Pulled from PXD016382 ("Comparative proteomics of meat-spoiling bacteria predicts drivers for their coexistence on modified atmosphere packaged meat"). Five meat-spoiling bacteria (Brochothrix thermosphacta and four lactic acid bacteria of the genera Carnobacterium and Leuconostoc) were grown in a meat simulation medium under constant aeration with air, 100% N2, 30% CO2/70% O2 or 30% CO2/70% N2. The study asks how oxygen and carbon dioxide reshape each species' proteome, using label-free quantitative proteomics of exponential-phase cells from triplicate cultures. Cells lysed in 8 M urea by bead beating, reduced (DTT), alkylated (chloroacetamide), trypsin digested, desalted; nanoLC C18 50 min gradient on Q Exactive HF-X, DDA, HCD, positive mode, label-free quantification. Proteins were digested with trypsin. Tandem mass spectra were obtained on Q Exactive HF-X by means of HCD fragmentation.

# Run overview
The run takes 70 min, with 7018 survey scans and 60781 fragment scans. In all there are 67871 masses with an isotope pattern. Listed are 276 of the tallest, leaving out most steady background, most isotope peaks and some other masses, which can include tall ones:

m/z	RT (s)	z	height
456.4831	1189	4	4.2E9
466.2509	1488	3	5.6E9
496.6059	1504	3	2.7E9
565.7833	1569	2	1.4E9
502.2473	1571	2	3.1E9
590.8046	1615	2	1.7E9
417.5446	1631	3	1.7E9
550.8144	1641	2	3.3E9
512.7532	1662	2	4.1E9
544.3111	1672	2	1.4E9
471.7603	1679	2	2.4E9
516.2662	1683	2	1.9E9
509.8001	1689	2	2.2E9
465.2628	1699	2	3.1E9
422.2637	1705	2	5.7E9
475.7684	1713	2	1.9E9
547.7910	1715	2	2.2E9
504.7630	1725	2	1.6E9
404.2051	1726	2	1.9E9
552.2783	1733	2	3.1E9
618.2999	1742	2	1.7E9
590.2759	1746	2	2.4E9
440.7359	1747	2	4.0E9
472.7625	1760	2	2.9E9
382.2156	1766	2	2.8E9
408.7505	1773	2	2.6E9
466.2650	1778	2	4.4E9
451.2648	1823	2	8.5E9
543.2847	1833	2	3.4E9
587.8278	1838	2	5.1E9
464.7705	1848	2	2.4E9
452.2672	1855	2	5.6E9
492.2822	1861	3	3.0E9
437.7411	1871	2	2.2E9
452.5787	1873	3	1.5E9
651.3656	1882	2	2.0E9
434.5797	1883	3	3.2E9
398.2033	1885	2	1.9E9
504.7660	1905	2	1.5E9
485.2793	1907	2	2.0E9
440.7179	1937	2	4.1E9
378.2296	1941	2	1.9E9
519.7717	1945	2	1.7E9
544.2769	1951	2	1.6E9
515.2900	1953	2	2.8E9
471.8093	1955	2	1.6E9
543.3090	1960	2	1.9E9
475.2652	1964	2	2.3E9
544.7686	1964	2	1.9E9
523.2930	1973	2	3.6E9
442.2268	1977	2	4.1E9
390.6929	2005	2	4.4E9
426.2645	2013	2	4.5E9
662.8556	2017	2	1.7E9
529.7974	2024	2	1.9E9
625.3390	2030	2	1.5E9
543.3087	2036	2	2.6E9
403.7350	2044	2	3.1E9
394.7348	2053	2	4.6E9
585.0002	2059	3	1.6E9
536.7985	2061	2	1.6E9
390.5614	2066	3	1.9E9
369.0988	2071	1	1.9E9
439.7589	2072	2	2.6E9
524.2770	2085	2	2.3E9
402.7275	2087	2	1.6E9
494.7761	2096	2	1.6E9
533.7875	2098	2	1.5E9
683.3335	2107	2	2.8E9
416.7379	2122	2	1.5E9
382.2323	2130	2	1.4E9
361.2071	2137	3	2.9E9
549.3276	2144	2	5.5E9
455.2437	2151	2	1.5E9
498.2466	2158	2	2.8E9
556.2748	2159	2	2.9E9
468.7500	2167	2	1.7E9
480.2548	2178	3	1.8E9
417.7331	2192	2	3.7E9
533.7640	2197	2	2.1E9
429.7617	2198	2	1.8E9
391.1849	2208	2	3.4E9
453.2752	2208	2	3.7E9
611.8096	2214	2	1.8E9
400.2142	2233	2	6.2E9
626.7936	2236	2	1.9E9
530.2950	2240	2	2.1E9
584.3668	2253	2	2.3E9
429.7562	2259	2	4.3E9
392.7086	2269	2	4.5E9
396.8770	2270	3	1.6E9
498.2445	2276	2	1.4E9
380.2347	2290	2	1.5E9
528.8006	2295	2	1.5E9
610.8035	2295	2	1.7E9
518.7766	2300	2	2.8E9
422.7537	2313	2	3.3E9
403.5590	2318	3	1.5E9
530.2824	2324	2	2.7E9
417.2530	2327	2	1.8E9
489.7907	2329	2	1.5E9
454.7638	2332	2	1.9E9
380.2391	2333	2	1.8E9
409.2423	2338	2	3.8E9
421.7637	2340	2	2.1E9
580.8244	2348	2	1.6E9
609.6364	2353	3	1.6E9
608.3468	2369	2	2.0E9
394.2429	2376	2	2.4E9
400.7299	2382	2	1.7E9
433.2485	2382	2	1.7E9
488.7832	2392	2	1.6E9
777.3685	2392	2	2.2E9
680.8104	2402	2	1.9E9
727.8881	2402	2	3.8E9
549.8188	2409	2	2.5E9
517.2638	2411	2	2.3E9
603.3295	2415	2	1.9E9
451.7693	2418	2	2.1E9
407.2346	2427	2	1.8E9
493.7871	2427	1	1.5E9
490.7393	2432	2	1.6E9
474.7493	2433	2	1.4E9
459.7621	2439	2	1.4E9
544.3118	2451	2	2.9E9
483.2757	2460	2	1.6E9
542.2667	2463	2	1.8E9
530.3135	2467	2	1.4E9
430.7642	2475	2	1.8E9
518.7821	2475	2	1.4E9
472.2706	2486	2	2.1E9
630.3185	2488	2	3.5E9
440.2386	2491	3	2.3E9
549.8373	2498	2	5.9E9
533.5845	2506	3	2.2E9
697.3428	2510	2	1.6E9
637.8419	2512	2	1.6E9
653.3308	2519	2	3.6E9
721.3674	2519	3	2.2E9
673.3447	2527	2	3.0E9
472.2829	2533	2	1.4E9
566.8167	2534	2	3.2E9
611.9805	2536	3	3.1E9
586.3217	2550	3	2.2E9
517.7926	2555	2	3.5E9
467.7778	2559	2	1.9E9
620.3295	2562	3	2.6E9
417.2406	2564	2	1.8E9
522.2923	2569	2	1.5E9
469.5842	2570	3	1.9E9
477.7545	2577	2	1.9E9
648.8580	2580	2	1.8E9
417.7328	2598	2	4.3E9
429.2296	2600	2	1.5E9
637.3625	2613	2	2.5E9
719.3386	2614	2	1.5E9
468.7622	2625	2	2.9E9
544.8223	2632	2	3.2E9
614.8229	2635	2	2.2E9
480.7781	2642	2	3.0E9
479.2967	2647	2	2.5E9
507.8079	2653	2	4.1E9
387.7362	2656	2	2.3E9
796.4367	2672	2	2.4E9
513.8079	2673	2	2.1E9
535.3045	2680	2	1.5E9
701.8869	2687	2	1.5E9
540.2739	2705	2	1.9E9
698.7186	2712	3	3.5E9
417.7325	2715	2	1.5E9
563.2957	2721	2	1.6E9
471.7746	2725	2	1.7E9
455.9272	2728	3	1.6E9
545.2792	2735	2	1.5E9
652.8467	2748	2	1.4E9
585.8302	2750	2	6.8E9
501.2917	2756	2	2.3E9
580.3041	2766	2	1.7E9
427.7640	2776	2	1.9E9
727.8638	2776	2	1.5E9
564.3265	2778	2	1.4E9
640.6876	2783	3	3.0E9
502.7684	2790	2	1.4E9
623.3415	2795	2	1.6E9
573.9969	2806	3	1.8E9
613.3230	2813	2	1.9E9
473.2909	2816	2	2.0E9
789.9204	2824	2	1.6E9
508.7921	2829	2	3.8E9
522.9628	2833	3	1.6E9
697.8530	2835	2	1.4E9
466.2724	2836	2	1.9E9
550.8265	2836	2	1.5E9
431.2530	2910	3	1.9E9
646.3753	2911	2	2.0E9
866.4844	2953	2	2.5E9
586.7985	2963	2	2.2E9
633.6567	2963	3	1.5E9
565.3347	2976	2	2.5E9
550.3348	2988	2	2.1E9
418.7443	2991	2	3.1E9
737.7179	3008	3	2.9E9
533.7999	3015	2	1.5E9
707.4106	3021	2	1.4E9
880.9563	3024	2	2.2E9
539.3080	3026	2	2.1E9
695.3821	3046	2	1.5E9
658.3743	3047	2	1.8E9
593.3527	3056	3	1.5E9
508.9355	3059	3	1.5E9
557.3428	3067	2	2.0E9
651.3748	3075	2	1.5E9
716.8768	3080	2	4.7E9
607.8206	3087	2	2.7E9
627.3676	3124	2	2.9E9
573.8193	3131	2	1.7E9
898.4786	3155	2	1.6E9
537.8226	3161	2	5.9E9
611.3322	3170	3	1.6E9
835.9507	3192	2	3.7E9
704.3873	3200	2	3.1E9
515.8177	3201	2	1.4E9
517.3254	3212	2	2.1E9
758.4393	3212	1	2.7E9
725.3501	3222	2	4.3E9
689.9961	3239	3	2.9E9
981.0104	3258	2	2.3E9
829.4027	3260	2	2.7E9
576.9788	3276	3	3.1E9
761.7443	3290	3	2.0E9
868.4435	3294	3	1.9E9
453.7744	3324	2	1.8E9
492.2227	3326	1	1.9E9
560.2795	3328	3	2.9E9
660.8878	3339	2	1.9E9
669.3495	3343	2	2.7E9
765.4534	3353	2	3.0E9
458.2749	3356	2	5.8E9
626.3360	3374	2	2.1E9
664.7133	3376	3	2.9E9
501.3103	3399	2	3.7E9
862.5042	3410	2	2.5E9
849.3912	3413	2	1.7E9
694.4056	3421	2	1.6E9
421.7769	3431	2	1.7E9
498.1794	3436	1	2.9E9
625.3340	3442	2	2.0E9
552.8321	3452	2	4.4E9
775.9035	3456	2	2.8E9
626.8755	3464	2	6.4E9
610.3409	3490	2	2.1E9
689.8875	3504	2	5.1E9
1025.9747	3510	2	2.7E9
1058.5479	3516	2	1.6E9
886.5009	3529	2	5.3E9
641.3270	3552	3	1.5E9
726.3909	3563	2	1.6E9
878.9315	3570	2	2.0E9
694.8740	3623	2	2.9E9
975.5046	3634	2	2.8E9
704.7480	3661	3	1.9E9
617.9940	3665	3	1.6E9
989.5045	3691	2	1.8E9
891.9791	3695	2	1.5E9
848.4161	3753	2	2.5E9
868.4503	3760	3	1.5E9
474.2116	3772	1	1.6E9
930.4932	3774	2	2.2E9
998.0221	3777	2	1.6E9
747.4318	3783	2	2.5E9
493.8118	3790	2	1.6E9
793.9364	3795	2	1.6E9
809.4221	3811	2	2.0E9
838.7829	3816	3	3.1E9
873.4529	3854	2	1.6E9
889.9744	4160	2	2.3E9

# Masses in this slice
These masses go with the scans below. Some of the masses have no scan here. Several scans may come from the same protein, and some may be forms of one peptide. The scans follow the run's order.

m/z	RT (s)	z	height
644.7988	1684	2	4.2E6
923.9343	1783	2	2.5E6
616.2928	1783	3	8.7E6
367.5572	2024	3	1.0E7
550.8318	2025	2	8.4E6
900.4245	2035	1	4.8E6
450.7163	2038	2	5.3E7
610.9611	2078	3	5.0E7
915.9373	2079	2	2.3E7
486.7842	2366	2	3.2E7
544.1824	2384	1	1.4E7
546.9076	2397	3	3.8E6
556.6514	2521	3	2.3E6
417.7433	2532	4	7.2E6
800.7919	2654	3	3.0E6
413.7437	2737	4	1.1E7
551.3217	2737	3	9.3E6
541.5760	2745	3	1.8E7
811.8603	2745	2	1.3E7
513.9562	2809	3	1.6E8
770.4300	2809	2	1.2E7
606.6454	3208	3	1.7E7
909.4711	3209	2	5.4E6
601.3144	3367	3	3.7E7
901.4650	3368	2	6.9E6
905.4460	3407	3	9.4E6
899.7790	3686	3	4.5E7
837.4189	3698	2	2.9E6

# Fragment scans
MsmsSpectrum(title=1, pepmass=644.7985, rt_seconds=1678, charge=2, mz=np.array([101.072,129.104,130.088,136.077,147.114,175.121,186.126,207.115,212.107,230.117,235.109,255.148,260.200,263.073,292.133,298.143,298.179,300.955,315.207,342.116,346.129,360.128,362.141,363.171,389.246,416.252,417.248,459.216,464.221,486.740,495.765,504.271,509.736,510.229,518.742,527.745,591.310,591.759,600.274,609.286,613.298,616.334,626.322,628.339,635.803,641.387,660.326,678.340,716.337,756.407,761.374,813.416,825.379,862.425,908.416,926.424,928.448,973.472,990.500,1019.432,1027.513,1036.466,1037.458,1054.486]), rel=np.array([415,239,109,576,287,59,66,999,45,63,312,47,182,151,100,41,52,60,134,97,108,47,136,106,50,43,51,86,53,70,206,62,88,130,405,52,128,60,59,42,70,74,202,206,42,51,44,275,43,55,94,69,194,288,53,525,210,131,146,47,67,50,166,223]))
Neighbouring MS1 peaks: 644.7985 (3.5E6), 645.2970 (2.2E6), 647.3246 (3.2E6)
Annotation: 207.115 is a2, 136.077 is imm. Y, 926.424 is y8, 101.072 is imm. Q, 518.742 is y9-18^2, 235.109 is b2, 862.425 is y8-64, 147.114 is y1, 678.340 is y6, 129.104 is y1-18, 1054.486 is y9, 825.379 is y7, 260.200 is y2, 1037.458 is y9-17, 591.310 is y5, 130.088 is y1-17, 363.171 is b3, 292.133 is internal YQ, 761.374 is y7-64, 230.117 is internal QT, 504.271 is y4, 600.274 is y10-18^2, 908.416 is y8-18, 464.221 is b4, 527.745 is y9^2, 1036.466 is y9-18, 389.246 is y3, 212.107 is internal QT-18, 660.326 is y6-18, 609.286 is y10^2
Ranked matches:
- AYQTM[Oxidation]SSDEIK (very strong, 99%)
Source protein: Uncharacterized protein (KII88_02895, A0AB35FYG9)
Likely co-fragmented peptide: M[Oxidation]DVDANPDTPAK (2+, m/z 645.30): 263.073 is b2, 315.207 is y3, 362.141 is b3, 416.252 is y4, 628.339 is y6, 813.416 is y8, 928.448 is y9, 1027.513 is y10

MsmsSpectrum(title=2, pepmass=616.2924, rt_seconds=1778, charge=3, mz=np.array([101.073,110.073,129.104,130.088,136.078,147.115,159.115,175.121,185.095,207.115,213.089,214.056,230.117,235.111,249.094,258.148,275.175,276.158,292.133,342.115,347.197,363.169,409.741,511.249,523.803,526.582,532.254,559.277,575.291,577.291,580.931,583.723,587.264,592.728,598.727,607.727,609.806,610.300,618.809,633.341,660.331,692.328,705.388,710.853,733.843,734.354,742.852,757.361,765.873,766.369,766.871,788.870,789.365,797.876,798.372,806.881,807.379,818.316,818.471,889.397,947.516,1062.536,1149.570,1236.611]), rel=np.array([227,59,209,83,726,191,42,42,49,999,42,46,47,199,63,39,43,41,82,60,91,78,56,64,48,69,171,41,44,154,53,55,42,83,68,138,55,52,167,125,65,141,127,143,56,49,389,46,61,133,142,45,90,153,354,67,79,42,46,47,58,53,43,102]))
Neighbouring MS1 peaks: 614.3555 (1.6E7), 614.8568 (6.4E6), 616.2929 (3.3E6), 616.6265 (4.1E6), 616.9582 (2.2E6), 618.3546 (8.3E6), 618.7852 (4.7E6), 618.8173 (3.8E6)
Relative to scan 1, this peptide measures about 558.27 Da heavier. Shared peaks include scan 1's b2, b3 and y1. Shifted by that mass: that scan's y2 to 818.471 (y7 here), y3 to 947.516 (y8 here), y4 to 1062.536 (y9 here), y5 to 1149.570 (y10 here), y6 to 1236.611 (y11 here).
Annotation: 207.115 is a2, 136.078 is imm. Y, 742.852 is y13^2, 798.372 is y14-17^2, 101.073 is imm. Q, 129.104 is y1-18, 235.111 is b2, 147.115 is y1, 618.809 is y11^2, 577.291 is y5, 797.876 is y14-18^2, 710.853 is y13-64^2, 692.328 is y12^2, 705.388 is y6, 1236.611 is y11, 347.197 is y3, 130.088 is y1-17, 292.133 is internal YQ, 807.379 is y14^2+i, 363.169 is b3, 806.881 is y14^2, 660.331 is y12-64^2, 249.094 is internal TM[Oxidation], 947.516 is y8, 733.843 is y13-18^2, 409.741 is y7^2, 609.806 is y11-18^2, 1062.536 is y9, 610.300 is y11-17^2, 230.117 is internal QT, 818.471 is y7, 575.291 is y10^2, 1149.570 is y10, 559.277 is y5-18, 276.158 is y2, 258.148 is y2-18
Ranked matches:
- AYQTM[Oxidation]SSDEIKTEAEK (very strong, 99%)
Source protein: Uncharacterized protein (KII88_02895, A0AB35FYG9)

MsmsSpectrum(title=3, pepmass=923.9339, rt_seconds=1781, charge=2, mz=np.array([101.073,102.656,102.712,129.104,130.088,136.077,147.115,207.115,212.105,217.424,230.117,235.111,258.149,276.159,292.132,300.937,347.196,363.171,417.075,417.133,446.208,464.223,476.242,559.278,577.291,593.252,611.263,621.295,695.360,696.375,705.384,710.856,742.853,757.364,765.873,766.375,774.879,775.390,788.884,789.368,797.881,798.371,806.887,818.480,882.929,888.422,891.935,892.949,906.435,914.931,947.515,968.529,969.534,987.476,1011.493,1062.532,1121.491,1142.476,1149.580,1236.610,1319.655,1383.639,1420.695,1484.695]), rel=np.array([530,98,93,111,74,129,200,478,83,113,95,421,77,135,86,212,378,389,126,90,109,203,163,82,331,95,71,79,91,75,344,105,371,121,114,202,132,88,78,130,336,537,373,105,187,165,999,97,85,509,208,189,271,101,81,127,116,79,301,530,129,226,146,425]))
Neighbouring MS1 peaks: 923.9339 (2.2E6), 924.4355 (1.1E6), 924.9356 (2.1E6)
Same neutral mass as scan 2, in a different charge state and at about the same time. The peaks in common include scan 2's y6, y7, y8, y9, y10, y11, y13^2 and y14^2.
Annotation: 891.935 is p-64^2, 798.371 is y14-17^2, 101.073 is imm. Q, 1236.610 is y11, 914.931 is p-18^2, 207.115 is a2, 1484.695 is y13, 235.111 is b2, 363.171 is b3, 347.196 is y3, 806.887 is y14^2, 742.853 is y13^2, 705.384 is y6, 797.881 is y14-18^2, 577.291 is y5, 1149.580 is y10, 1383.639 is y12, 947.515 is y8, 464.223 is b4, 147.115 is y1, 888.422 is y15^2, 476.242 is y4, 1420.695 is y13-64, 276.159 is y2, 774.879 is y14-64^2, 136.077 is imm. Y, 1319.655 is y12-64, 1062.532 is y9, 129.104 is y1-18, 446.208 is b4-18, 818.480 is y7, 710.856 is y13-64^2, 230.117 is internal QT, 593.252 is b5-18, 292.132 is internal YQ, 212.105 is internal QT-18, 559.278 is y5-18, 1142.476 is b10, 258.149 is y2-18, 130.088 is y1-17, 611.263 is b5
Ranked matches:
- AYQTM[Oxidation]SSDEIKTEAEK (very strong, 99%)
Source protein: Uncharacterized protein (KII88_02895, A0AB35FYG9)

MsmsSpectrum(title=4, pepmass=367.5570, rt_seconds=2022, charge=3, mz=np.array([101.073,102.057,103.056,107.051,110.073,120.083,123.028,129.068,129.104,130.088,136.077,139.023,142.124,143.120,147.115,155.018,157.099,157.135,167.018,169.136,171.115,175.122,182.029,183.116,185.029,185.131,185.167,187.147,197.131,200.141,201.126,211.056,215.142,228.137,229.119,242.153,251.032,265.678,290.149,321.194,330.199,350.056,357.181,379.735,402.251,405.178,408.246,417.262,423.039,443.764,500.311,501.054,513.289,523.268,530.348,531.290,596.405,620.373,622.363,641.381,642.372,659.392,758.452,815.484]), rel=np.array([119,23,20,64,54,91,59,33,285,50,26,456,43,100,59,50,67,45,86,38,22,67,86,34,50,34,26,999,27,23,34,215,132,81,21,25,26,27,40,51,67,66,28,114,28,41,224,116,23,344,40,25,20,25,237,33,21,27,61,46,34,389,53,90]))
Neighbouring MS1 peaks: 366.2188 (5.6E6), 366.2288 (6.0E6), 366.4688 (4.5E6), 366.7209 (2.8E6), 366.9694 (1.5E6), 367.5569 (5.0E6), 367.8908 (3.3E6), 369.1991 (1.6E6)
Annotation: 187.147 is a2, 659.392 is y5, 443.764 is y8^2, 129.104 is y1-18, 530.348 is y4, 408.246 is y7^2, 215.142 is b2, 101.073 is internal AG-28, 417.262 is y3, 379.735 is y6^2, 815.484 is y7, 228.137 is internal LN, 330.199 is y5^2, 157.099 is internal GV, 147.115 is y1, 321.194 is y5-18^2, 130.088 is y1-17, 641.381 is y5-18, 157.135 is internal LA-28, 500.311 is y9^2, 201.126 is internal VE-28, 642.372 is y5-17, 185.131 is internal LA, 129.068 is internal AG, 357.181 is internal ELN, 265.678 is y4^2, 197.131 is b2-18, 242.153 is internal LAG, 102.057 is imm. E, 200.141 is internal LN-28, 229.119 is internal VE
Ranked matches:
- TLAGVELNRK (very strong, 99%)
Source protein: Large ribosomal subunit protein bL20 (rplT, A0AB35FYJ0)

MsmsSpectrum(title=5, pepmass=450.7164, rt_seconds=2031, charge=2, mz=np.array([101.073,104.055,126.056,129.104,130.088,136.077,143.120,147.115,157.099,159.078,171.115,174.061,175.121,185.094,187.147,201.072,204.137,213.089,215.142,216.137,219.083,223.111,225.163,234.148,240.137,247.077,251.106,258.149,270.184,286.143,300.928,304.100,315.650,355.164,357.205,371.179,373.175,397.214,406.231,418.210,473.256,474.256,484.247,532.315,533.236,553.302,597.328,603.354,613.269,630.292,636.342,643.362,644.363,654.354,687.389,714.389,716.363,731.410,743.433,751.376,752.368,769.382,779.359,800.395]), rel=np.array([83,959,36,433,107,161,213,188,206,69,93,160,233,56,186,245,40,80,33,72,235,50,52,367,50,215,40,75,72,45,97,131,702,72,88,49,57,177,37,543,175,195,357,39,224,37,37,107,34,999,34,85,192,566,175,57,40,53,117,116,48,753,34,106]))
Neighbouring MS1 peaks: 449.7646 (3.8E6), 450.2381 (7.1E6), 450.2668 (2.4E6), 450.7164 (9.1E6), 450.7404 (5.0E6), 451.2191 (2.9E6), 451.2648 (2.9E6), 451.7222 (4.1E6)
Annotation: 104.055 is imm. M, 769.382 is y7, 654.354 is y6, 129.104 is y1-18, 234.148 is y2, 484.247 is y4, 219.083 is a2, 247.077 is b2, 147.115 is y1, 397.214 is y3, 136.077 is imm. Y, 304.100 is b3, 751.376 is y7-18, 130.088 is y1-17, 258.149 is internal GLS, 216.137 is y2-18, 373.175 is internal N[Deamidated]GLS, 240.137 is internal GLS-18, 286.143 is internal N[Deamidated]GL, 597.328 is y5, 636.342 is y6-18
Ranked matches:
- MN[Deamidated]GLSYSK (very strong, 99%)
Source protein: Large ribosomal subunit protein bL20 (rplT, A0AB35FYJ0)

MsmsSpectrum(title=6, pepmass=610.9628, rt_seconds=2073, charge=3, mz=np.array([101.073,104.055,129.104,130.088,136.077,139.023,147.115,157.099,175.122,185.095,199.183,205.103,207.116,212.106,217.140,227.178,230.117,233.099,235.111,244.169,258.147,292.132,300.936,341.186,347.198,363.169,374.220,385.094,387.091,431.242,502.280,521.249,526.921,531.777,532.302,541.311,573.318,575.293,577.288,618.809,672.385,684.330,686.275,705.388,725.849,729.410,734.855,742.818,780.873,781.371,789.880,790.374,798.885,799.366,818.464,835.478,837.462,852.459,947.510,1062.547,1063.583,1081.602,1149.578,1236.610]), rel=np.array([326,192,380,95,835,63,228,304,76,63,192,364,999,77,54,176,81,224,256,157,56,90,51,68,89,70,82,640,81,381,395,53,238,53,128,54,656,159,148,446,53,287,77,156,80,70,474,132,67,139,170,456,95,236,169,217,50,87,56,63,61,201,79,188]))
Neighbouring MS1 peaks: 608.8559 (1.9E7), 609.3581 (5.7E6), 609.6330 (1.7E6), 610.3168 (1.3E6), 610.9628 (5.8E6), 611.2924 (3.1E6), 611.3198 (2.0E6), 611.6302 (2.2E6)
Against scan 3, the neutral mass is about 15.99 Da lighter. Shared peaks include scan 3's y1, y3, y5, y6, y8, y9, y10 and y11. Shifted by that mass, divided by the ion's charge: that scan's y13^2 to 734.855, y14^2 to 798.885.
Annotation: 207.116 is a2, 136.077 is imm. Y, 734.855 is y13^2, 790.374 is y14-17^2, 618.809 is y11^2, 129.104 is y1-18, 205.103 is internal TM-28, 101.073 is imm. Q, 684.330 is y12^2, 235.111 is b2, 147.115 is y1, 233.099 is internal TM, 104.055 is imm. M, 1236.610 is y11, 789.880 is y14-18^2, 575.293 is y10^2, 705.388 is y6, 577.288 is y5, 130.088 is y1-17, 798.885 is y14^2, 292.132 is internal YQ, 347.198 is y3, 230.117 is internal QT, 725.849 is y13-18^2, 1149.578 is y10, 212.106 is internal QT-18, 363.169 is b3, 1062.547 is y9, 258.147 is y2-18, 947.510 is y8, 531.777 is y9^2
Ranked matches:
- AYQTMSSDEIKTEAEK (very strong, 99%)
Source protein: Uncharacterized protein (KII88_02895, A0AB35FYG9)

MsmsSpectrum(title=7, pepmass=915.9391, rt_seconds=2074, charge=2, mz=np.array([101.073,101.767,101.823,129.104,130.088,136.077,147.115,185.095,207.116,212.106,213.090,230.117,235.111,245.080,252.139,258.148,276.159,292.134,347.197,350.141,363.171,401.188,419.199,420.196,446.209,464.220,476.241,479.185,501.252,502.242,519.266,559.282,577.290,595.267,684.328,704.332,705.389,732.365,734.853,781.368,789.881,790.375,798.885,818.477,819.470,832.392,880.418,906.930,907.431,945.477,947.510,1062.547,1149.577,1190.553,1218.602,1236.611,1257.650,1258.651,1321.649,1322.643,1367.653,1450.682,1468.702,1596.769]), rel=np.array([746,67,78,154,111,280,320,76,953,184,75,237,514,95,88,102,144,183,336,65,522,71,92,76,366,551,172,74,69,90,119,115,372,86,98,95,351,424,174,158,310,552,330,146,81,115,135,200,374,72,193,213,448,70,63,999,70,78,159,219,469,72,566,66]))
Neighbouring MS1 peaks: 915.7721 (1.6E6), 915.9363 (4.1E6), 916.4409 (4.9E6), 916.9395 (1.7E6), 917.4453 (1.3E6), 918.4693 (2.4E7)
The same neutral mass as scan 6, in a different charge state and at about the same time. Shared peaks include scan 6's y6, y8, y9, y10, y11, y12^2, y13^2 and y14^2.
Annotation: 1236.611 is y11, 207.116 is a2, 101.073 is imm. Q, 1468.702 is y13, 790.375 is y14-17^2, 464.220 is b4, 363.171 is b3, 235.111 is b2, 1367.653 is y12, 1149.577 is y10, 907.431 is p-17^2, 577.290 is y5, 446.209 is b4-18, 705.389 is y6, 347.197 is y3, 798.885 is y14^2, 147.115 is y1, 789.881 is y14-18^2, 136.077 is imm. Y, 230.117 is internal QT, 1062.547 is y9, 906.930 is p-18^2, 947.510 is y8, 212.106 is internal QT-18, 292.134 is internal YQ, 734.853 is y13^2, 476.241 is y4, 129.104 is y1-18, 818.477 is y7, 276.159 is y2, 880.418 is y15^2, 559.282 is y5-18, 130.088 is y1-17, 258.148 is y2-18, 684.328 is y12^2, 245.080 is internal DE, 595.267 is b5, 1450.682 is y13-18, 1596.769 is y14, 1218.602 is y11-18
Ranked matches:
- AYQTMSSDEIKTEAEK (very strong, 99%)
Source protein: Uncharacterized protein (KII88_02895, A0AB35FYG9)

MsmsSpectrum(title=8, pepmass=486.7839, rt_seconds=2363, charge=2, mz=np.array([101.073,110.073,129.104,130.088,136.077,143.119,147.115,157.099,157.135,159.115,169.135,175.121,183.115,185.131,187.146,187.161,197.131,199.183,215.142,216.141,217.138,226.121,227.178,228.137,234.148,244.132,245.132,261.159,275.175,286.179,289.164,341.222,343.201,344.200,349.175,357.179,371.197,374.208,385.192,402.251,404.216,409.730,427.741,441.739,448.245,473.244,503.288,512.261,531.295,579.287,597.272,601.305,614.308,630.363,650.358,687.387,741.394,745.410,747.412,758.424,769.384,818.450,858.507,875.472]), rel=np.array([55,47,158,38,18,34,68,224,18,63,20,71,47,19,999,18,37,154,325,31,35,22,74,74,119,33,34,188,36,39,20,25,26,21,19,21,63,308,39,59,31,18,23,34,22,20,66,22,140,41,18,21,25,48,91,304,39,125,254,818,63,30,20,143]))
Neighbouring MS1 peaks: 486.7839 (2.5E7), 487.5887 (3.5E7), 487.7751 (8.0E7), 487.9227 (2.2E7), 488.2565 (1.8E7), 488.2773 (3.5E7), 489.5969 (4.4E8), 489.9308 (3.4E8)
Against scan 4, the neutral mass is about 128.10 Da lighter. Shared peaks include scan 4's b2. Shifted by that mass, divided by the ion's charge: that scan's y3 to 289.164 (y2 here), y4 to 402.251 (y3 here), y5 to 531.295 (y4 here), y7 to 687.387 (y6 here), y7^2 to 344.200 (y6^2 here).
Annotation: 187.146 is a2, 758.424 is y7, 215.142 is b2, 687.387 is y6, 157.099 is internal GV, 129.104 is internal GV-28, 531.295 is y4, 228.137 is internal LN, 175.121 is y1, 402.251 is y3, 630.363 is y5, 286.179 is b3, 741.394 is y7-17, 197.131 is b2-18, 343.201 is b4, 341.222 is internal LAGV, 427.741 is y8-17^2, 357.179 is internal ELN, 344.200 is y6^2, 289.164 is y2, 185.131 is internal LA, 157.135 is internal LA-28
Ranked matches:
- TLAGVELNR (very strong, 99%)
Source protein: Large ribosomal subunit protein bL20 (rplT, A0AB35FYJ0)

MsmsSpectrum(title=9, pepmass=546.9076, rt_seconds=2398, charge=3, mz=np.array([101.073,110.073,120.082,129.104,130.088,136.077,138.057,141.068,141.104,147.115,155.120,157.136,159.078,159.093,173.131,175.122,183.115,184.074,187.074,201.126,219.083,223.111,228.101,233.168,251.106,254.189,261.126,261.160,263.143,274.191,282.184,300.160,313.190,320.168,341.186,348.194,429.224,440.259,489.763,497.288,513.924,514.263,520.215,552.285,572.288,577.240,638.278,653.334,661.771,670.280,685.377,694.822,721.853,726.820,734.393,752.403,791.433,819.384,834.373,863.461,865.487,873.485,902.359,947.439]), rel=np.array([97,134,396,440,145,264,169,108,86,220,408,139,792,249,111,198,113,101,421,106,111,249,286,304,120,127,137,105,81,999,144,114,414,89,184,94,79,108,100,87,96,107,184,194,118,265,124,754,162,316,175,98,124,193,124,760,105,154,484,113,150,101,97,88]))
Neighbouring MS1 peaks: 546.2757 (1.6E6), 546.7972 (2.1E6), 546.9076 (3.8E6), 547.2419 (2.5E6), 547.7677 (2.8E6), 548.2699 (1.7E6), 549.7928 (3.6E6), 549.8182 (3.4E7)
Annotation: 159.078 is a2, 129.104 is y1-18, 187.074 is b2, 670.280 is y10^2, 577.240 is y9^2, 136.077 is imm. Y, 159.093 is imm. W, 147.115 is y1, 726.820 is y11^2, 520.215 is y8^2, 661.771 is y10-17^2, 130.088 is y1-17, 110.073 is imm. H, 638.278 is y10-64^2, 300.160 is b3, 261.160 is y2, 694.822 is y11-64^2, 902.359 is y7, 348.194 is y3
Ranked matches:
- DALWNHYM[Oxidation]DESNK (very strong, 99%)
Source protein: Uncharacterized protein (KII88_02895, A0AB35FYG9)

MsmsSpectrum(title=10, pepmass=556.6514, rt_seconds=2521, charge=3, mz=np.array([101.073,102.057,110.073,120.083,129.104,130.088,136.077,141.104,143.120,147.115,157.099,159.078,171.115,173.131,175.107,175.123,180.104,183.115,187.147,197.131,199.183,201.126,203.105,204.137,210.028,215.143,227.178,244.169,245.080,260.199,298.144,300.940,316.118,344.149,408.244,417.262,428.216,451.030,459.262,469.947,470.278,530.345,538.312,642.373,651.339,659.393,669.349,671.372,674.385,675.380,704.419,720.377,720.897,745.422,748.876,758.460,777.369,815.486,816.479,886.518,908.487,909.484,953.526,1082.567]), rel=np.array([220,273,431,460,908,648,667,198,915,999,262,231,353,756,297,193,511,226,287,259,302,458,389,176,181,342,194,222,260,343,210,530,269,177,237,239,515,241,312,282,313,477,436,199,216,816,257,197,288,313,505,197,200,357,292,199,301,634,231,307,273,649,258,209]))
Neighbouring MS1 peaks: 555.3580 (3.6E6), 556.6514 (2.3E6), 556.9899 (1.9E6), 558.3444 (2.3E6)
Compared with scan 4, the neutral mass is about 567.28 Da heavier. The peaks in common include that scan's y1, y3, y4, y5, y7 and y7^2.
Annotation: 147.115 is y1, 129.104 is y1-18, 659.393 is y5, 130.088 is y1-17, 815.486 is y7, 704.419 is y13^2, 530.345 is y4, 110.073 is imm. H, 470.278 is y13^3+i, 886.518 is y8, 469.947 is y13^3, 102.057 is imm. E, 197.131 is b2-64, 669.349 is b6, 417.262 is y3, 408.244 is y7^2, 651.339 is b6-18, 642.373 is y5-17, 758.460 is y6
Ranked matches:
- LM[Oxidation]HGLTLAGVELNRK (strong, 90%)
Source protein: Large ribosomal subunit protein bL20 (rplT, A0AB35FYJ0)

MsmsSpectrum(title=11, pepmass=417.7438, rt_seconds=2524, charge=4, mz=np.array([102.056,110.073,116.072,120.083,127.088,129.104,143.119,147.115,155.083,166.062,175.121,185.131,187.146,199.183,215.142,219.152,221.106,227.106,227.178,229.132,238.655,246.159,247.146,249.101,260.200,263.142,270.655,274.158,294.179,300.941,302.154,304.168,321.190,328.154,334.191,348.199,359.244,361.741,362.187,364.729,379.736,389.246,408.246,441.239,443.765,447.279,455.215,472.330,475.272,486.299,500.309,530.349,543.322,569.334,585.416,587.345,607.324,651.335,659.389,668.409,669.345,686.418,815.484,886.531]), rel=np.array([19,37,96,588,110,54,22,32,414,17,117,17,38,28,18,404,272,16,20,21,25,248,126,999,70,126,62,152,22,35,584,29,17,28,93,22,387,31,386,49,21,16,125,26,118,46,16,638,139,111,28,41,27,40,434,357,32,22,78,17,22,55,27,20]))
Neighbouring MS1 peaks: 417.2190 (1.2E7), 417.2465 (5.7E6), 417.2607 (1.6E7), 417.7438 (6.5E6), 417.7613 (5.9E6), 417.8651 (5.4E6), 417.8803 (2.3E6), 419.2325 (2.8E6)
Same neutral mass as scan 10, at another charge and at about the same time. The peaks in common include that scan's b6, y1, y4, y5, y7, y7^2 and y8.
Annotation: 408.246 is y7^2, 443.765 is y8^2, 334.191 is b3-64, 659.389 is y5, 129.104 is y1-18, 530.349 is y4, 110.073 is imm. H, 147.115 is y1, 500.309 is y9^2, 815.484 is y7, 669.345 is b6, 651.335 is b6-18, 379.736 is y6^2, 886.531 is y8, 102.056 is imm. E, 321.190 is y5-18^2, 455.215 is b4
Ranked matches:
- LM[Oxidation]HGLTLAGVELNRK (strong, 90%)
Source protein: Large ribosomal subunit protein bL20 (rplT, A0AB35FYJ0)

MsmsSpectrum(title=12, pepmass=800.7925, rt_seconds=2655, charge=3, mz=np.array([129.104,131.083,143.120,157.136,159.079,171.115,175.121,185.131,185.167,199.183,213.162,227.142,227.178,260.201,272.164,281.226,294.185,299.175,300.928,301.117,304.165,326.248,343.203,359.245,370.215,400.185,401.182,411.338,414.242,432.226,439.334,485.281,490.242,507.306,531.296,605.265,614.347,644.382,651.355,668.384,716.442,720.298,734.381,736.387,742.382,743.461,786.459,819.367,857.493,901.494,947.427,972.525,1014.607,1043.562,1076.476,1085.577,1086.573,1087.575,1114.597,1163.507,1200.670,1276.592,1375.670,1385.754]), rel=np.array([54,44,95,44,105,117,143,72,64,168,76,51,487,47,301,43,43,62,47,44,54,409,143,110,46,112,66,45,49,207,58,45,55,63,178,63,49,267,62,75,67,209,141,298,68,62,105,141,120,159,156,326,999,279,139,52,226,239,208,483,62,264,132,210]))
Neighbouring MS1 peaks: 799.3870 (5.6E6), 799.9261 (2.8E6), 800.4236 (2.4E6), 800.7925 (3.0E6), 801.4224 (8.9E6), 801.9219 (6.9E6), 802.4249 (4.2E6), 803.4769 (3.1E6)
Annotation: 1014.607 is y10-18, 272.164 is b3, 343.203 is b4, 159.079 is b2, 742.382 is b8, 129.104 is y1-18, 414.242 is b5, 131.083 is a2
Ranked matches:
- SALAADNVLVQERVAATLETTVK as its M+1 isotope (weak, 45%)
Source protein: Large ribosomal subunit protein bL20 (rplT, A0AB35FYJ0), if the peptide is right

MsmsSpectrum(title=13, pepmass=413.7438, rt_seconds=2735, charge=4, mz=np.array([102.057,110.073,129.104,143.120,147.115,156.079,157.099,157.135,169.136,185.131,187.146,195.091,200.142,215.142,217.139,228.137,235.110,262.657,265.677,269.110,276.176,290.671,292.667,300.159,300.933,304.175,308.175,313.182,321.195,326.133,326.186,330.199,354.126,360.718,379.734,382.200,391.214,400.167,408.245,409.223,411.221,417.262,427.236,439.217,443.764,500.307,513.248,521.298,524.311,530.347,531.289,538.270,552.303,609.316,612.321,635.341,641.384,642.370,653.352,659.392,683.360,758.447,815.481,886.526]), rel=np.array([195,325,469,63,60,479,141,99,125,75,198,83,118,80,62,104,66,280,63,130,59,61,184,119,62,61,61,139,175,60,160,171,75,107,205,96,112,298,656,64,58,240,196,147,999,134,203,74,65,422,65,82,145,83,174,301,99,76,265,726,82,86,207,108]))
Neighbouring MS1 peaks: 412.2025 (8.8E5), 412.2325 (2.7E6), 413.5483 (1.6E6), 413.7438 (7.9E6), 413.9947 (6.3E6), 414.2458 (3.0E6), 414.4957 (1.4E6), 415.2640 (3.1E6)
Relative to scan 10, this peptide measures about 15.99 Da lighter. Shared peaks include that scan's y1, y3, y4, y5, y7, y7^2 and y8. Moved by the same mass: scan 10's b6 to 653.352.
Annotation: 443.764 is y8^2, 659.392 is y5, 408.245 is y7^2, 129.104 is y1-18, 530.347 is y4, 110.073 is imm. H, 635.341 is b6-18, 653.352 is b6, 417.262 is y3, 815.481 is y7, 379.734 is y6^2, 187.146 is internal LT-28, 102.057 is imm. E, 321.195 is y5-18^2, 330.199 is y5^2, 439.217 is b4, 552.303 is b5, 157.099 is internal GV, 500.307 is y9^2, 269.110 is internal MH, 200.142 is internal LN-28, 886.526 is y8, 228.137 is internal LN, 641.384 is y5-18, 157.135 is internal LA-28, 382.200 is b3, 195.091 is internal HG, 215.142 is internal LT, 642.370 is y5-17, 185.131 is internal LA, 524.311 is a5, 409.223 is internal HGLT, 265.677 is y4^2, 217.139 is a2, 308.175 is internal HGL, 147.115 is y1, 326.133 is internal MHG, 411.221 is a4
Ranked matches:
- LMHGLTLAGVELNRK (very strong, 99%)
Source protein: Large ribosomal subunit protein bL20 (rplT, A0AB35FYJ0)

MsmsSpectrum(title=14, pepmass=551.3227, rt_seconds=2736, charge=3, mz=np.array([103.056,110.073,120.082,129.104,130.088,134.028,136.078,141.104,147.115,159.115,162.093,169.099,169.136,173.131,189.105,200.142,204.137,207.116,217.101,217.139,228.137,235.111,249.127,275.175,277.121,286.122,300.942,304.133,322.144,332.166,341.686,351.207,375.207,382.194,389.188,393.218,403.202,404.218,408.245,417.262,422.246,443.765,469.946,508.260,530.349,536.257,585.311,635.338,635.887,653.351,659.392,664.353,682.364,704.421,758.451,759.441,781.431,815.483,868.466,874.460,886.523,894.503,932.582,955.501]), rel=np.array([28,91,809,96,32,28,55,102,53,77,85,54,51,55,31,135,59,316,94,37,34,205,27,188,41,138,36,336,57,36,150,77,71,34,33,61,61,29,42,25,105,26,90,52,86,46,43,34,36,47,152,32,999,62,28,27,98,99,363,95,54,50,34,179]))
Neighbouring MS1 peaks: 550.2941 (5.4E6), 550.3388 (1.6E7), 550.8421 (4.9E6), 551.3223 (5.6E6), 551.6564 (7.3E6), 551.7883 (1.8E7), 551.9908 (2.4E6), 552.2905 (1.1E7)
Same neutral mass as scan 13, at another charge and at about the same time. Recurring here: scan 13's y1, y3, y4, y5, y7, y7^2, y8 and y8^2.
Annotation: 659.392 is y5, 815.483 is y7, 129.104 is y1-18, 110.073 is imm. H, 469.946 is y13^3, 530.349 is y4, 704.421 is y13^2, 886.523 is y8, 147.115 is y1, 894.503 is b9, 653.351 is b6, 408.245 is y7^2, 217.139 is a2, 635.887 is y12^2, 635.338 is b6-18, 382.194 is b3, 130.088 is y1-17, 443.765 is y8^2, 417.262 is y3
Ranked matches:
- LMHGLTLAGVELNRK (strong, 90%)
Source protein: Large ribosomal subunit protein bL20 (rplT, A0AB35FYJ0)
Likely co-fragmented peptide: FSSVPYAGFK (2+, m/z 551.79): 235.111 is b2, 322.144 is b3, 351.207 is y3, 422.246 is y4, 585.311 is y5, 682.364 is y6, 781.431 is y7, 868.466 is y8, 955.501 is y9

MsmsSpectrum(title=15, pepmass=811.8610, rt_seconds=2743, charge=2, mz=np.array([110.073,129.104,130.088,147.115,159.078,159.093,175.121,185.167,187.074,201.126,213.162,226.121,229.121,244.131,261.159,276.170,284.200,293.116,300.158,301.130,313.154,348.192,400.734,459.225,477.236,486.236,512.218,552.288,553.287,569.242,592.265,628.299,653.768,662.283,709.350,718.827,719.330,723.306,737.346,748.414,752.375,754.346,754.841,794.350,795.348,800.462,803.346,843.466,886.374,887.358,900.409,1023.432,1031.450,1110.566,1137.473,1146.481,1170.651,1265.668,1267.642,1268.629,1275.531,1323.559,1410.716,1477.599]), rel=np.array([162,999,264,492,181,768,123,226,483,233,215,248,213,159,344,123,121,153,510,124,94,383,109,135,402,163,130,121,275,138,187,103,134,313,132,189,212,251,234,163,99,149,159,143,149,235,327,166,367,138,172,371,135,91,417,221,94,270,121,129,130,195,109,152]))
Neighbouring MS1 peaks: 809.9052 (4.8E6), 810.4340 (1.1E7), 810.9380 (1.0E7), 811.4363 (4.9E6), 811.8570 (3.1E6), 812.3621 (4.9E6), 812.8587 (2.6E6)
Relative to scan 9, this peptide measures about 15.99 Da lighter. Shared peaks include that scan's b2, b3, y1, y2 and y3. Shifted by that mass, divided by the ion's charge: scan 9's y7 to 886.374, y8^2 to 512.218, y9^2 to 569.242, y10^2 to 662.283, y11^2 to 718.827.
Annotation: 129.104 is y1-18, 159.093 is imm. W, 300.158 is b3, 147.115 is y1, 187.074 is b2, 1137.473 is y9, 477.236 is y4, 348.192 is y3, 1023.432 is y8, 886.374 is y7, 261.159 is y2, 803.346 is p-17^2, 662.283 is y10^2, 130.088 is y1-17, 723.306 is y6, 737.346 is b6, 1146.481 is b9, 719.330 is b6-18, 1323.559 is y10, 718.827 is y11^2, 592.265 is y5, 159.078 is a2, 900.409 is b7, 486.236 is b4, 110.073 is imm. H, 244.131 is y2-17, 754.841 is y12^2+i, 754.346 is y12^2, 569.242 is y9^2, 459.225 is y4-18, 1031.450 is b8, 653.768 is y10-17^2, 709.350 is a6, 512.218 is y8^2, 1275.531 is b10, 301.130 is internal WN
Ranked matches:
- DALWNHYMDESNK (very strong, 99%)
Source protein: Uncharacterized protein (KII88_02895, A0AB35FYG9)

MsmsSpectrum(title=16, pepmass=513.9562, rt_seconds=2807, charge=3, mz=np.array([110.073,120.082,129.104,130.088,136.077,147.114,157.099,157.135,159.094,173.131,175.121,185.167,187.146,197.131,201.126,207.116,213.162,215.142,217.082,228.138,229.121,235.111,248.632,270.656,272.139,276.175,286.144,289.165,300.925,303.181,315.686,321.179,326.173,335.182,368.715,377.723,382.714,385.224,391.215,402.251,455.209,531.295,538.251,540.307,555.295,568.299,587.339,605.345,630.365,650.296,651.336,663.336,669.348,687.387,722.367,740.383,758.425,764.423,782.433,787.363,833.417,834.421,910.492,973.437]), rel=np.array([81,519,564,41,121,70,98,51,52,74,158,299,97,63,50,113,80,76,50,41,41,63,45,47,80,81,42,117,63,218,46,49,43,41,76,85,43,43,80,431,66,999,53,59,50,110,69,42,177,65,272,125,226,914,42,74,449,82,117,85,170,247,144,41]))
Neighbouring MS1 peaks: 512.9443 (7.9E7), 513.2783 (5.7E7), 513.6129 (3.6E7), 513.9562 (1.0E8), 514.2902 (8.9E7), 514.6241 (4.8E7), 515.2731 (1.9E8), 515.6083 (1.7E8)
Against scan 10, this peptide measures about 128.09 Da lighter. The peaks in common include scan 10's b6. Shifted by that mass: scan 10's y4 to 402.251 (y3 here), y5 to 531.295 (y4 here), y6 to 630.365 (y5 here), y7 to 687.387 (y6 here), y8 to 758.425 (y7 here).
Annotation: 531.295 is y4, 687.387 is y6, 129.104 is internal GV-28, 758.425 is y7, 402.251 is y3, 651.336 is b6-18, 669.348 is b6, 630.365 is y5, 175.121 is y1, 910.492 is b9, 782.433 is b7, 289.165 is y2, 568.299 is b5, 157.099 is internal GV, 187.146 is internal LT-28, 764.423 is b7-18, 110.073 is imm. H, 391.215 is b4-64, 272.139 is y2-17, 215.142 is internal LT, 455.209 is b4, 197.131 is b2-64, 201.126 is internal VE-28, 315.686 is y5^2, 326.173 is b6-18^2, 385.224 is y3-17, 382.714 is b7-18^2, 605.345 is b6-64, 286.144 is internal GVE, 229.121 is internal VE, 228.138 is internal LN
Ranked matches:
- LM[Oxidation]HGLTLAGVELNR (very strong, 99%)
Source protein: Large ribosomal subunit protein bL20 (rplT, A0AB35FYJ0)

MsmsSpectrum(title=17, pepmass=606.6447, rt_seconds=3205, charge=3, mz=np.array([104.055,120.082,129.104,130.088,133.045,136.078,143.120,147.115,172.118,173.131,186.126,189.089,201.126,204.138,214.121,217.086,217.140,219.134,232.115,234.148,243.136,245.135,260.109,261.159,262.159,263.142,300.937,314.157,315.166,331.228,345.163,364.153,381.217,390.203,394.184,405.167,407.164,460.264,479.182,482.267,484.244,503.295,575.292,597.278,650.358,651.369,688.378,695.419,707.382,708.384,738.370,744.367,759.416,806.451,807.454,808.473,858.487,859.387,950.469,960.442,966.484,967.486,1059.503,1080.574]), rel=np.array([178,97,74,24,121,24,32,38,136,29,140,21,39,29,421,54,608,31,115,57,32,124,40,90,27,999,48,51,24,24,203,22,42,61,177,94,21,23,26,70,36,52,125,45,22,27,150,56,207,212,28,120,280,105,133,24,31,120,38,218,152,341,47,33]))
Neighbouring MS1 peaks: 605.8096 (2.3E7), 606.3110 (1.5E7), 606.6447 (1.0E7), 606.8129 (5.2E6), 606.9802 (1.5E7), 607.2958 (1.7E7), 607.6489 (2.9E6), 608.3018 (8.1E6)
Annotation: 759.416 is b7, 960.442 is y8, 104.055 is imm. M, 688.378 is b6, 575.292 is b5, 744.367 is y6, 859.387 is y7, 120.082 is imm. F, 129.104 is y1-18, 482.267 is y4, 234.148 is y2, 695.419 is b7-64, 1059.503 is y9, 381.217 is y3, 147.115 is y1, 858.487 is b8, 479.182 is internal TDFD, 130.088 is y1-17, 460.264 is b4, 364.153 is internal TDF
Ranked matches:
- KM[Oxidation]LADIAVTDFDTFSK (very strong, 99%)
Source protein: Large ribosomal subunit protein bL20 (rplT, A0AB35FYJ0)

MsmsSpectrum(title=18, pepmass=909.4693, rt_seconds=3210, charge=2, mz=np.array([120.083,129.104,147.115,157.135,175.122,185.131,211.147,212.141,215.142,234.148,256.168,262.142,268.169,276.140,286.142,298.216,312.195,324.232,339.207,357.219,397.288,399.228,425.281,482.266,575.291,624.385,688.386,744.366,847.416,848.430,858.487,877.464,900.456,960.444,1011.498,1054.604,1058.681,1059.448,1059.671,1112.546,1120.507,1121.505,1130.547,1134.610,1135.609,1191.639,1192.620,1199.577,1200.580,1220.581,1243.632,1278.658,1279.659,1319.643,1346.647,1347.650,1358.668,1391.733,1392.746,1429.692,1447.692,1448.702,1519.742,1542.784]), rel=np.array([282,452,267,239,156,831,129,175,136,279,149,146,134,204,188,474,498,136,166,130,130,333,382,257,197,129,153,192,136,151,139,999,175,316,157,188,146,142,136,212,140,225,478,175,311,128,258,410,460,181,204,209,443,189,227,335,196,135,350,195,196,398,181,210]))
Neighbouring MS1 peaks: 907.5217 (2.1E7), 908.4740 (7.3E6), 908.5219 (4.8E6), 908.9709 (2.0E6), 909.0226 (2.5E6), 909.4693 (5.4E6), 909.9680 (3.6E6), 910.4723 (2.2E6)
The same neutral mass as scan 17, in a different charge state and at about the same time. Recurring here: that scan's b5, b6, b8, y1, y2, y4, y6 and y8.
Annotation: 877.464 is p-64^2, 1130.547 is y10, 129.104 is y1-18, 399.228 is internal DIAV, 960.444 is y8, 120.083 is imm. F, 234.148 is y2, 147.115 is y1, 482.266 is y4, 1112.546 is y10-18, 1542.784 is y14, 276.140 is b2, 1243.632 is y11, 575.291 is b5, 1358.668 is y12, 1429.692 is y13, 744.366 is y6, 1319.643 is b12-17, 900.456 is p-18^2, 212.141 is b2-64, 688.386 is b6, 858.487 is b8
Ranked matches:
- KM[Oxidation]LADIAVTDFDTFSK (very strong, 99%)
Source protein: Large ribosomal subunit protein bL20 (rplT, A0AB35FYJ0)

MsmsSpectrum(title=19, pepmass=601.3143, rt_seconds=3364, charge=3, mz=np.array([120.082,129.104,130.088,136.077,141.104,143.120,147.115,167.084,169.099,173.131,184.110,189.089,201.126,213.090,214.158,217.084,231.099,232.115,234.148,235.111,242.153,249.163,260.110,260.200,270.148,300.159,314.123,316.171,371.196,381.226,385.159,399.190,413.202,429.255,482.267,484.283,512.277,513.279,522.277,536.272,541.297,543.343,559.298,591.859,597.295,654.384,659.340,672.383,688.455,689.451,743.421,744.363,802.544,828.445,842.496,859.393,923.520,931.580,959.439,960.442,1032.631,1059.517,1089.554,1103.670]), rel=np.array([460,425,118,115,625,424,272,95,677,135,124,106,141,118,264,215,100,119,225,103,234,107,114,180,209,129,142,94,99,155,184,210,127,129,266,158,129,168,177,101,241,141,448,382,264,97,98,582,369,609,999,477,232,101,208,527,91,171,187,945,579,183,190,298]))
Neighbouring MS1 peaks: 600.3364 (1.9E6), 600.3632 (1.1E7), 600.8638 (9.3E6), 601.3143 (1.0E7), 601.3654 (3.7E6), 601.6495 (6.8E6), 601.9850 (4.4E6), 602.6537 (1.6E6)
Relative to scan 17, this peptide measures about 15.99 Da lighter. Shared peaks include that scan's y1, y2, y4, y6, y7, y8 and y9. Moved by the same mass: scan 17's b5 to 559.298, b6 to 672.383, b7 to 743.421, b8 to 842.496.
Annotation: 743.421 is b7, 960.442 is y8, 672.383 is b6, 859.393 is y7, 744.363 is y6, 120.082 is imm. F, 559.298 is b5, 129.104 is y1-18, 147.115 is y1, 482.267 is y4, 597.295 is y5, 234.148 is y2, 842.496 is b8, 1059.517 is y9, 300.159 is internal LAD, 130.088 is y1-17, 371.196 is internal ADIA, 316.171 is internal MLA
Ranked matches:
- KMLADIAVTDFDTFSK (very strong, 99%)
Source protein: Large ribosomal subunit protein bL20 (rplT, A0AB35FYJ0)

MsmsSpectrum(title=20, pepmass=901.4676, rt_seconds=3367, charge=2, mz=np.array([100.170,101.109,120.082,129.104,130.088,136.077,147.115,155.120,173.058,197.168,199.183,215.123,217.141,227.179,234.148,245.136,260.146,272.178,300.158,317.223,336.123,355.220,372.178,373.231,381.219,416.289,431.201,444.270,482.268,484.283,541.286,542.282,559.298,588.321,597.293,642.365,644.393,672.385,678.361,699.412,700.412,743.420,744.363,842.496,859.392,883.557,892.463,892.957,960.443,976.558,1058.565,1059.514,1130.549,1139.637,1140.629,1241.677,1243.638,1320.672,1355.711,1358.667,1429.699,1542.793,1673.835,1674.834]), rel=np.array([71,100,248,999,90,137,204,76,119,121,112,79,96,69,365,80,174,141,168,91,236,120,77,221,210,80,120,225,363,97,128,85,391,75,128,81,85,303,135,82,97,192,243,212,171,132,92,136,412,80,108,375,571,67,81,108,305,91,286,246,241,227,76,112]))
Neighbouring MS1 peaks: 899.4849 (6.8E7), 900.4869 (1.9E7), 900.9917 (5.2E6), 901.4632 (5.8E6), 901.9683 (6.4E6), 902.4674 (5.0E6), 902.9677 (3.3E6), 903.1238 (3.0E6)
The same neutral mass as scan 19, in a different charge state and at about the same time. Shared peaks include scan 19's y1, y2, y4, y5, y6, y7, y8 and y9.
Annotation: 129.104 is y1-18, 1130.549 is y10, 960.443 is y8, 559.298 is b5, 1059.514 is y9, 234.148 is y2, 482.268 is y4, 1243.638 is y11, 672.385 is b6, 120.082 is imm. F, 1358.667 is y12, 744.363 is y6, 1429.699 is y13, 1542.793 is y14, 444.270 is b4, 373.231 is b3, 842.496 is b8, 381.219 is y3, 147.115 is y1, 743.420 is b7, 260.146 is b2, 859.392 is y7, 300.158 is internal LAD, 892.957 is p-17^2, 597.293 is y5, 541.286 is b5-18, 431.201 is internal MLAD, 355.220 is b3-18, 1674.834 is y15+i, 1058.565 is b10, 101.109 is a1, 217.141 is internal ML-28, 892.463 is p-18^2, 1320.672 is b12, 130.088 is y1-17, 644.393 is a6, 245.136 is internal ML, 1673.835 is y15
Ranked matches:
- KMLADIAVTDFDTFSK (very strong, 99%)
Source protein: Large ribosomal subunit protein bL20 (rplT, A0AB35FYJ0)

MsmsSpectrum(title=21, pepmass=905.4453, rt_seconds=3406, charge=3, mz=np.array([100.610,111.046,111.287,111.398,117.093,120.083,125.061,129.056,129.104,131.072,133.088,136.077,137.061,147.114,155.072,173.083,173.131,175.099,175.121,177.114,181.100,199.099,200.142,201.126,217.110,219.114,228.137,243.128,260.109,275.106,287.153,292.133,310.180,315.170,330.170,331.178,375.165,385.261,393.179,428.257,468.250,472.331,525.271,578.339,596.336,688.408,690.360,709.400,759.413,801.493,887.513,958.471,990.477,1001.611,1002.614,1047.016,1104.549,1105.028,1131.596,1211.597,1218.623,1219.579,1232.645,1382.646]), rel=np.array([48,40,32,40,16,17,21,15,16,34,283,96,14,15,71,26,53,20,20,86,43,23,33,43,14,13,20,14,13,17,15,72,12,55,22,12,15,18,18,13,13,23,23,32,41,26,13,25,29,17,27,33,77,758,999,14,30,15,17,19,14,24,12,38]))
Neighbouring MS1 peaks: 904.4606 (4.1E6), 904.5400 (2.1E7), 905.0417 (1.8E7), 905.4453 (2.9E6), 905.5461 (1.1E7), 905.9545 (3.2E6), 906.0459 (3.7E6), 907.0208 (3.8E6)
Annotation: 136.077 is imm. Y, 990.477 is y16^2, 292.133 is b2, 958.471 is y16-64^2, 175.121 is y1, 1211.597 is y20^2, 385.261 is y3, 393.179 is b3, 120.083 is imm. F, 275.106 is b2-17, 1131.596 is y9, 1047.016 is y17^2
Ranked matches:
- YQTLDLPM[Oxidation]NEVFDWSEDKTPLR as its M+1 isotope (strong, 85%)
Source protein: Uncharacterized protein (KII88_02895, A0AB35FYG9)

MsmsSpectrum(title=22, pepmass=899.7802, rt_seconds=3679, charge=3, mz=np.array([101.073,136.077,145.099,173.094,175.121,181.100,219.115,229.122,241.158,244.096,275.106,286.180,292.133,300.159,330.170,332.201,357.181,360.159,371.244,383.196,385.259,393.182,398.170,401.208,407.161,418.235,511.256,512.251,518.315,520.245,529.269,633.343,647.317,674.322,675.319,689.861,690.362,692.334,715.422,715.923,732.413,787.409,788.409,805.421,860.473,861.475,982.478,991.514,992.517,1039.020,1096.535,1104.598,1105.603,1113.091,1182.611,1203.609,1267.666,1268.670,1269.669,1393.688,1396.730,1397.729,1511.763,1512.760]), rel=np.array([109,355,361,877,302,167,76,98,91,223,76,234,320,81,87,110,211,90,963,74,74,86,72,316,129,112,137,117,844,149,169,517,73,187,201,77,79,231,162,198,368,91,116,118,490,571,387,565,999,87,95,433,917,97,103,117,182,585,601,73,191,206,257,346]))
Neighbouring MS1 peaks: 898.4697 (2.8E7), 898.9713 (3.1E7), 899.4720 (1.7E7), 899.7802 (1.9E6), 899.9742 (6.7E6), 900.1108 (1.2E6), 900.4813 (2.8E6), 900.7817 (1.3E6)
Annotation: 982.478 is y16^2, 136.077 is imm. Y, 292.133 is b2, 175.121 is y1, 1203.609 is y20^2, 101.073 is imm. Q, 1096.535 is y18^2, 1039.020 is y17^2, 393.182 is b3, 275.106 is b2-17, 385.259 is y3, 1393.688 is y11
Ranked matches:
- YQTLDLPMNEVFDWSEDKTPLR (strong, 90%)
Source protein: Uncharacterized protein (KII88_02895, A0AB35FYG9)
Likely co-fragmented peptide: TALDQYLMQVDFPVR (2+, m/z 898.47): 173.094 is b2, 286.180 is b3, 371.244 is y3, 401.208 is b4, 518.315 is y4, 529.269 is b5, 633.343 is y5, 692.334 is b6, 732.413 is y6, 805.421 is b7, 860.473 is y7, 991.514 is y8, 1104.598 is y9, 1267.666 is y10

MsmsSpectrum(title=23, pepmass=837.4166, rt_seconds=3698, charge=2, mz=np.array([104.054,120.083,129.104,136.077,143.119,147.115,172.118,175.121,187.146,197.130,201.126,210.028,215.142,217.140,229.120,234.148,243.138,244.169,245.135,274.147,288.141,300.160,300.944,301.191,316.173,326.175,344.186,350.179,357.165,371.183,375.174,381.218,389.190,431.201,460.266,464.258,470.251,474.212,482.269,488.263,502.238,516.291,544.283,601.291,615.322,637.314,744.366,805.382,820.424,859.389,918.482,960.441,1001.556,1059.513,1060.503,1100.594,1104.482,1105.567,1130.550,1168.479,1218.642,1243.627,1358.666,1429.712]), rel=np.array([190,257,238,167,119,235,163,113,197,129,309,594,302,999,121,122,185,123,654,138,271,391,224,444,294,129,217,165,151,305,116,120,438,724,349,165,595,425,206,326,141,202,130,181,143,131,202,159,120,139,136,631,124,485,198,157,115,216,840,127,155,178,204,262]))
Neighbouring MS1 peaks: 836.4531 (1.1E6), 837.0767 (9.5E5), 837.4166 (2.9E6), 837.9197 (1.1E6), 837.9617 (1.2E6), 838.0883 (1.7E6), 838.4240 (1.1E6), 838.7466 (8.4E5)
Compared with scan 20, the neutral mass is about 128.10 Da lighter. Recurring here: that scan's y6, y7, y8, y9, y10, y11, y12 and y13. Shifted by that mass: scan 20's b3 to 245.135 (b2 here), b4 to 316.173 (b3 here), b5 to 431.201 (b4 here), b6 to 544.283 (b5 here), b7 to 615.322 (b6 here).
Annotation: 217.140 is a2, 1130.550 is y10, 431.201 is b4, 245.135 is b2, 960.441 is y8, 1059.513 is y9, 300.160 is internal LAD, 201.126 is internal VT, 316.173 is b3, 1429.712 is y13, 120.083 is imm. F, 129.104 is y1-18, 147.115 is y1, 482.269 is y4, 1358.666 is y12, 744.366 is y6, 516.291 is a5, 104.054 is imm. M, 1243.627 is y11, 464.258 is y4-18, 615.322 is b6, 859.389 is y7, 544.283 is b5, 234.148 is y2, 229.120 is internal DI, 381.218 is y3
Ranked matches:
- MLADIAVTDFDTFSK (very strong, 99%)
Source protein: Large ribosomal subunit protein bL20 (rplT, A0AB35FYJ0)

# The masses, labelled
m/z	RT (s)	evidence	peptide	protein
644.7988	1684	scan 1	AYQTM[Oxidation]SSDEIK	Uncharacterized protein (A0AB35FYG9)
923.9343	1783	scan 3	AYQTM[Oxidation]SSDEIKTEAEK	Uncharacterized protein (A0AB35FYG9)
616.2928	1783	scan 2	AYQTM[Oxidation]SSDEIKTEAEK	Uncharacterized protein (A0AB35FYG9)
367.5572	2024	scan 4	TLAGVELNRK	rplT
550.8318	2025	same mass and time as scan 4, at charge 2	TLAGVELNRK	rplT
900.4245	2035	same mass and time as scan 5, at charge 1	MN[Deamidated]GLSYSK	rplT
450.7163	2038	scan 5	MN[Deamidated]GLSYSK	rplT
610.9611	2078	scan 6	AYQTMSSDEIKTEAEK	Uncharacterized protein (A0AB35FYG9)
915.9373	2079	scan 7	AYQTMSSDEIKTEAEK	Uncharacterized protein (A0AB35FYG9)
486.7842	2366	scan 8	TLAGVELNR	rplT
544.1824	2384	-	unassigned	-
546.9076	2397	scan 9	DALWNHYM[Oxidation]DESNK	Uncharacterized protein (A0AB35FYG9)
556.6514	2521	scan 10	LM[Oxidation]HGLTLAGVELNRK	rplT
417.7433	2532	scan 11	LM[Oxidation]HGLTLAGVELNRK	rplT
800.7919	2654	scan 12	SALAADNVLVQERVAATLETTVK as its M+1 isotope (only a guess)	rplT, if the peptide is right
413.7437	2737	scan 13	LMHGLTLAGVELNRK	rplT
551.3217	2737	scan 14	LMHGLTLAGVELNRK	rplT
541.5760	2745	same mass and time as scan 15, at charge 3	DALWNHYMDESNK	Uncharacterized protein (A0AB35FYG9)
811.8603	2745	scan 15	DALWNHYMDESNK	Uncharacterized protein (A0AB35FYG9)
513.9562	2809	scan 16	LM[Oxidation]HGLTLAGVELNR	rplT
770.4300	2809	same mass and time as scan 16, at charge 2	LM[Oxidation]HGLTLAGVELNR	rplT
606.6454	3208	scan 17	KM[Oxidation]LADIAVTDFDTFSK	rplT
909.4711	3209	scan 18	KM[Oxidation]LADIAVTDFDTFSK	rplT
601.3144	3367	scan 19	KMLADIAVTDFDTFSK	rplT
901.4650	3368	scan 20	KMLADIAVTDFDTFSK	rplT
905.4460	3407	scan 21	YQTLDLPM[Oxidation]NEVFDWSEDKTPLR as its M+1 isotope	Uncharacterized protein (A0AB35FYG9)
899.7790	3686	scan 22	YQTLDLPMNEVFDWSEDKTPLR	Uncharacterized protein (A0AB35FYG9)
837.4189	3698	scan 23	MLADIAVTDFDTFSK	rplT

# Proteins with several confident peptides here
- Scans 1, 2, 3, 6, 7, 9, 15, 21 and 22: 4 peptides of Uncharacterized protein (KII88_02895, A0AB35FYG9). These scans cover residues 6-40 and 51-66 of its 69 residues.
- Scans 4, 5, 8, 10, 11, 13, 14, 16, 17, 18, 19, 20 and 23: 7 peptides of Large ribosomal subunit protein bL20 (rplT, A0AB35FYJ0). These scans cover residues 70-107 of its 139 residues. Scan 12 may belong here too.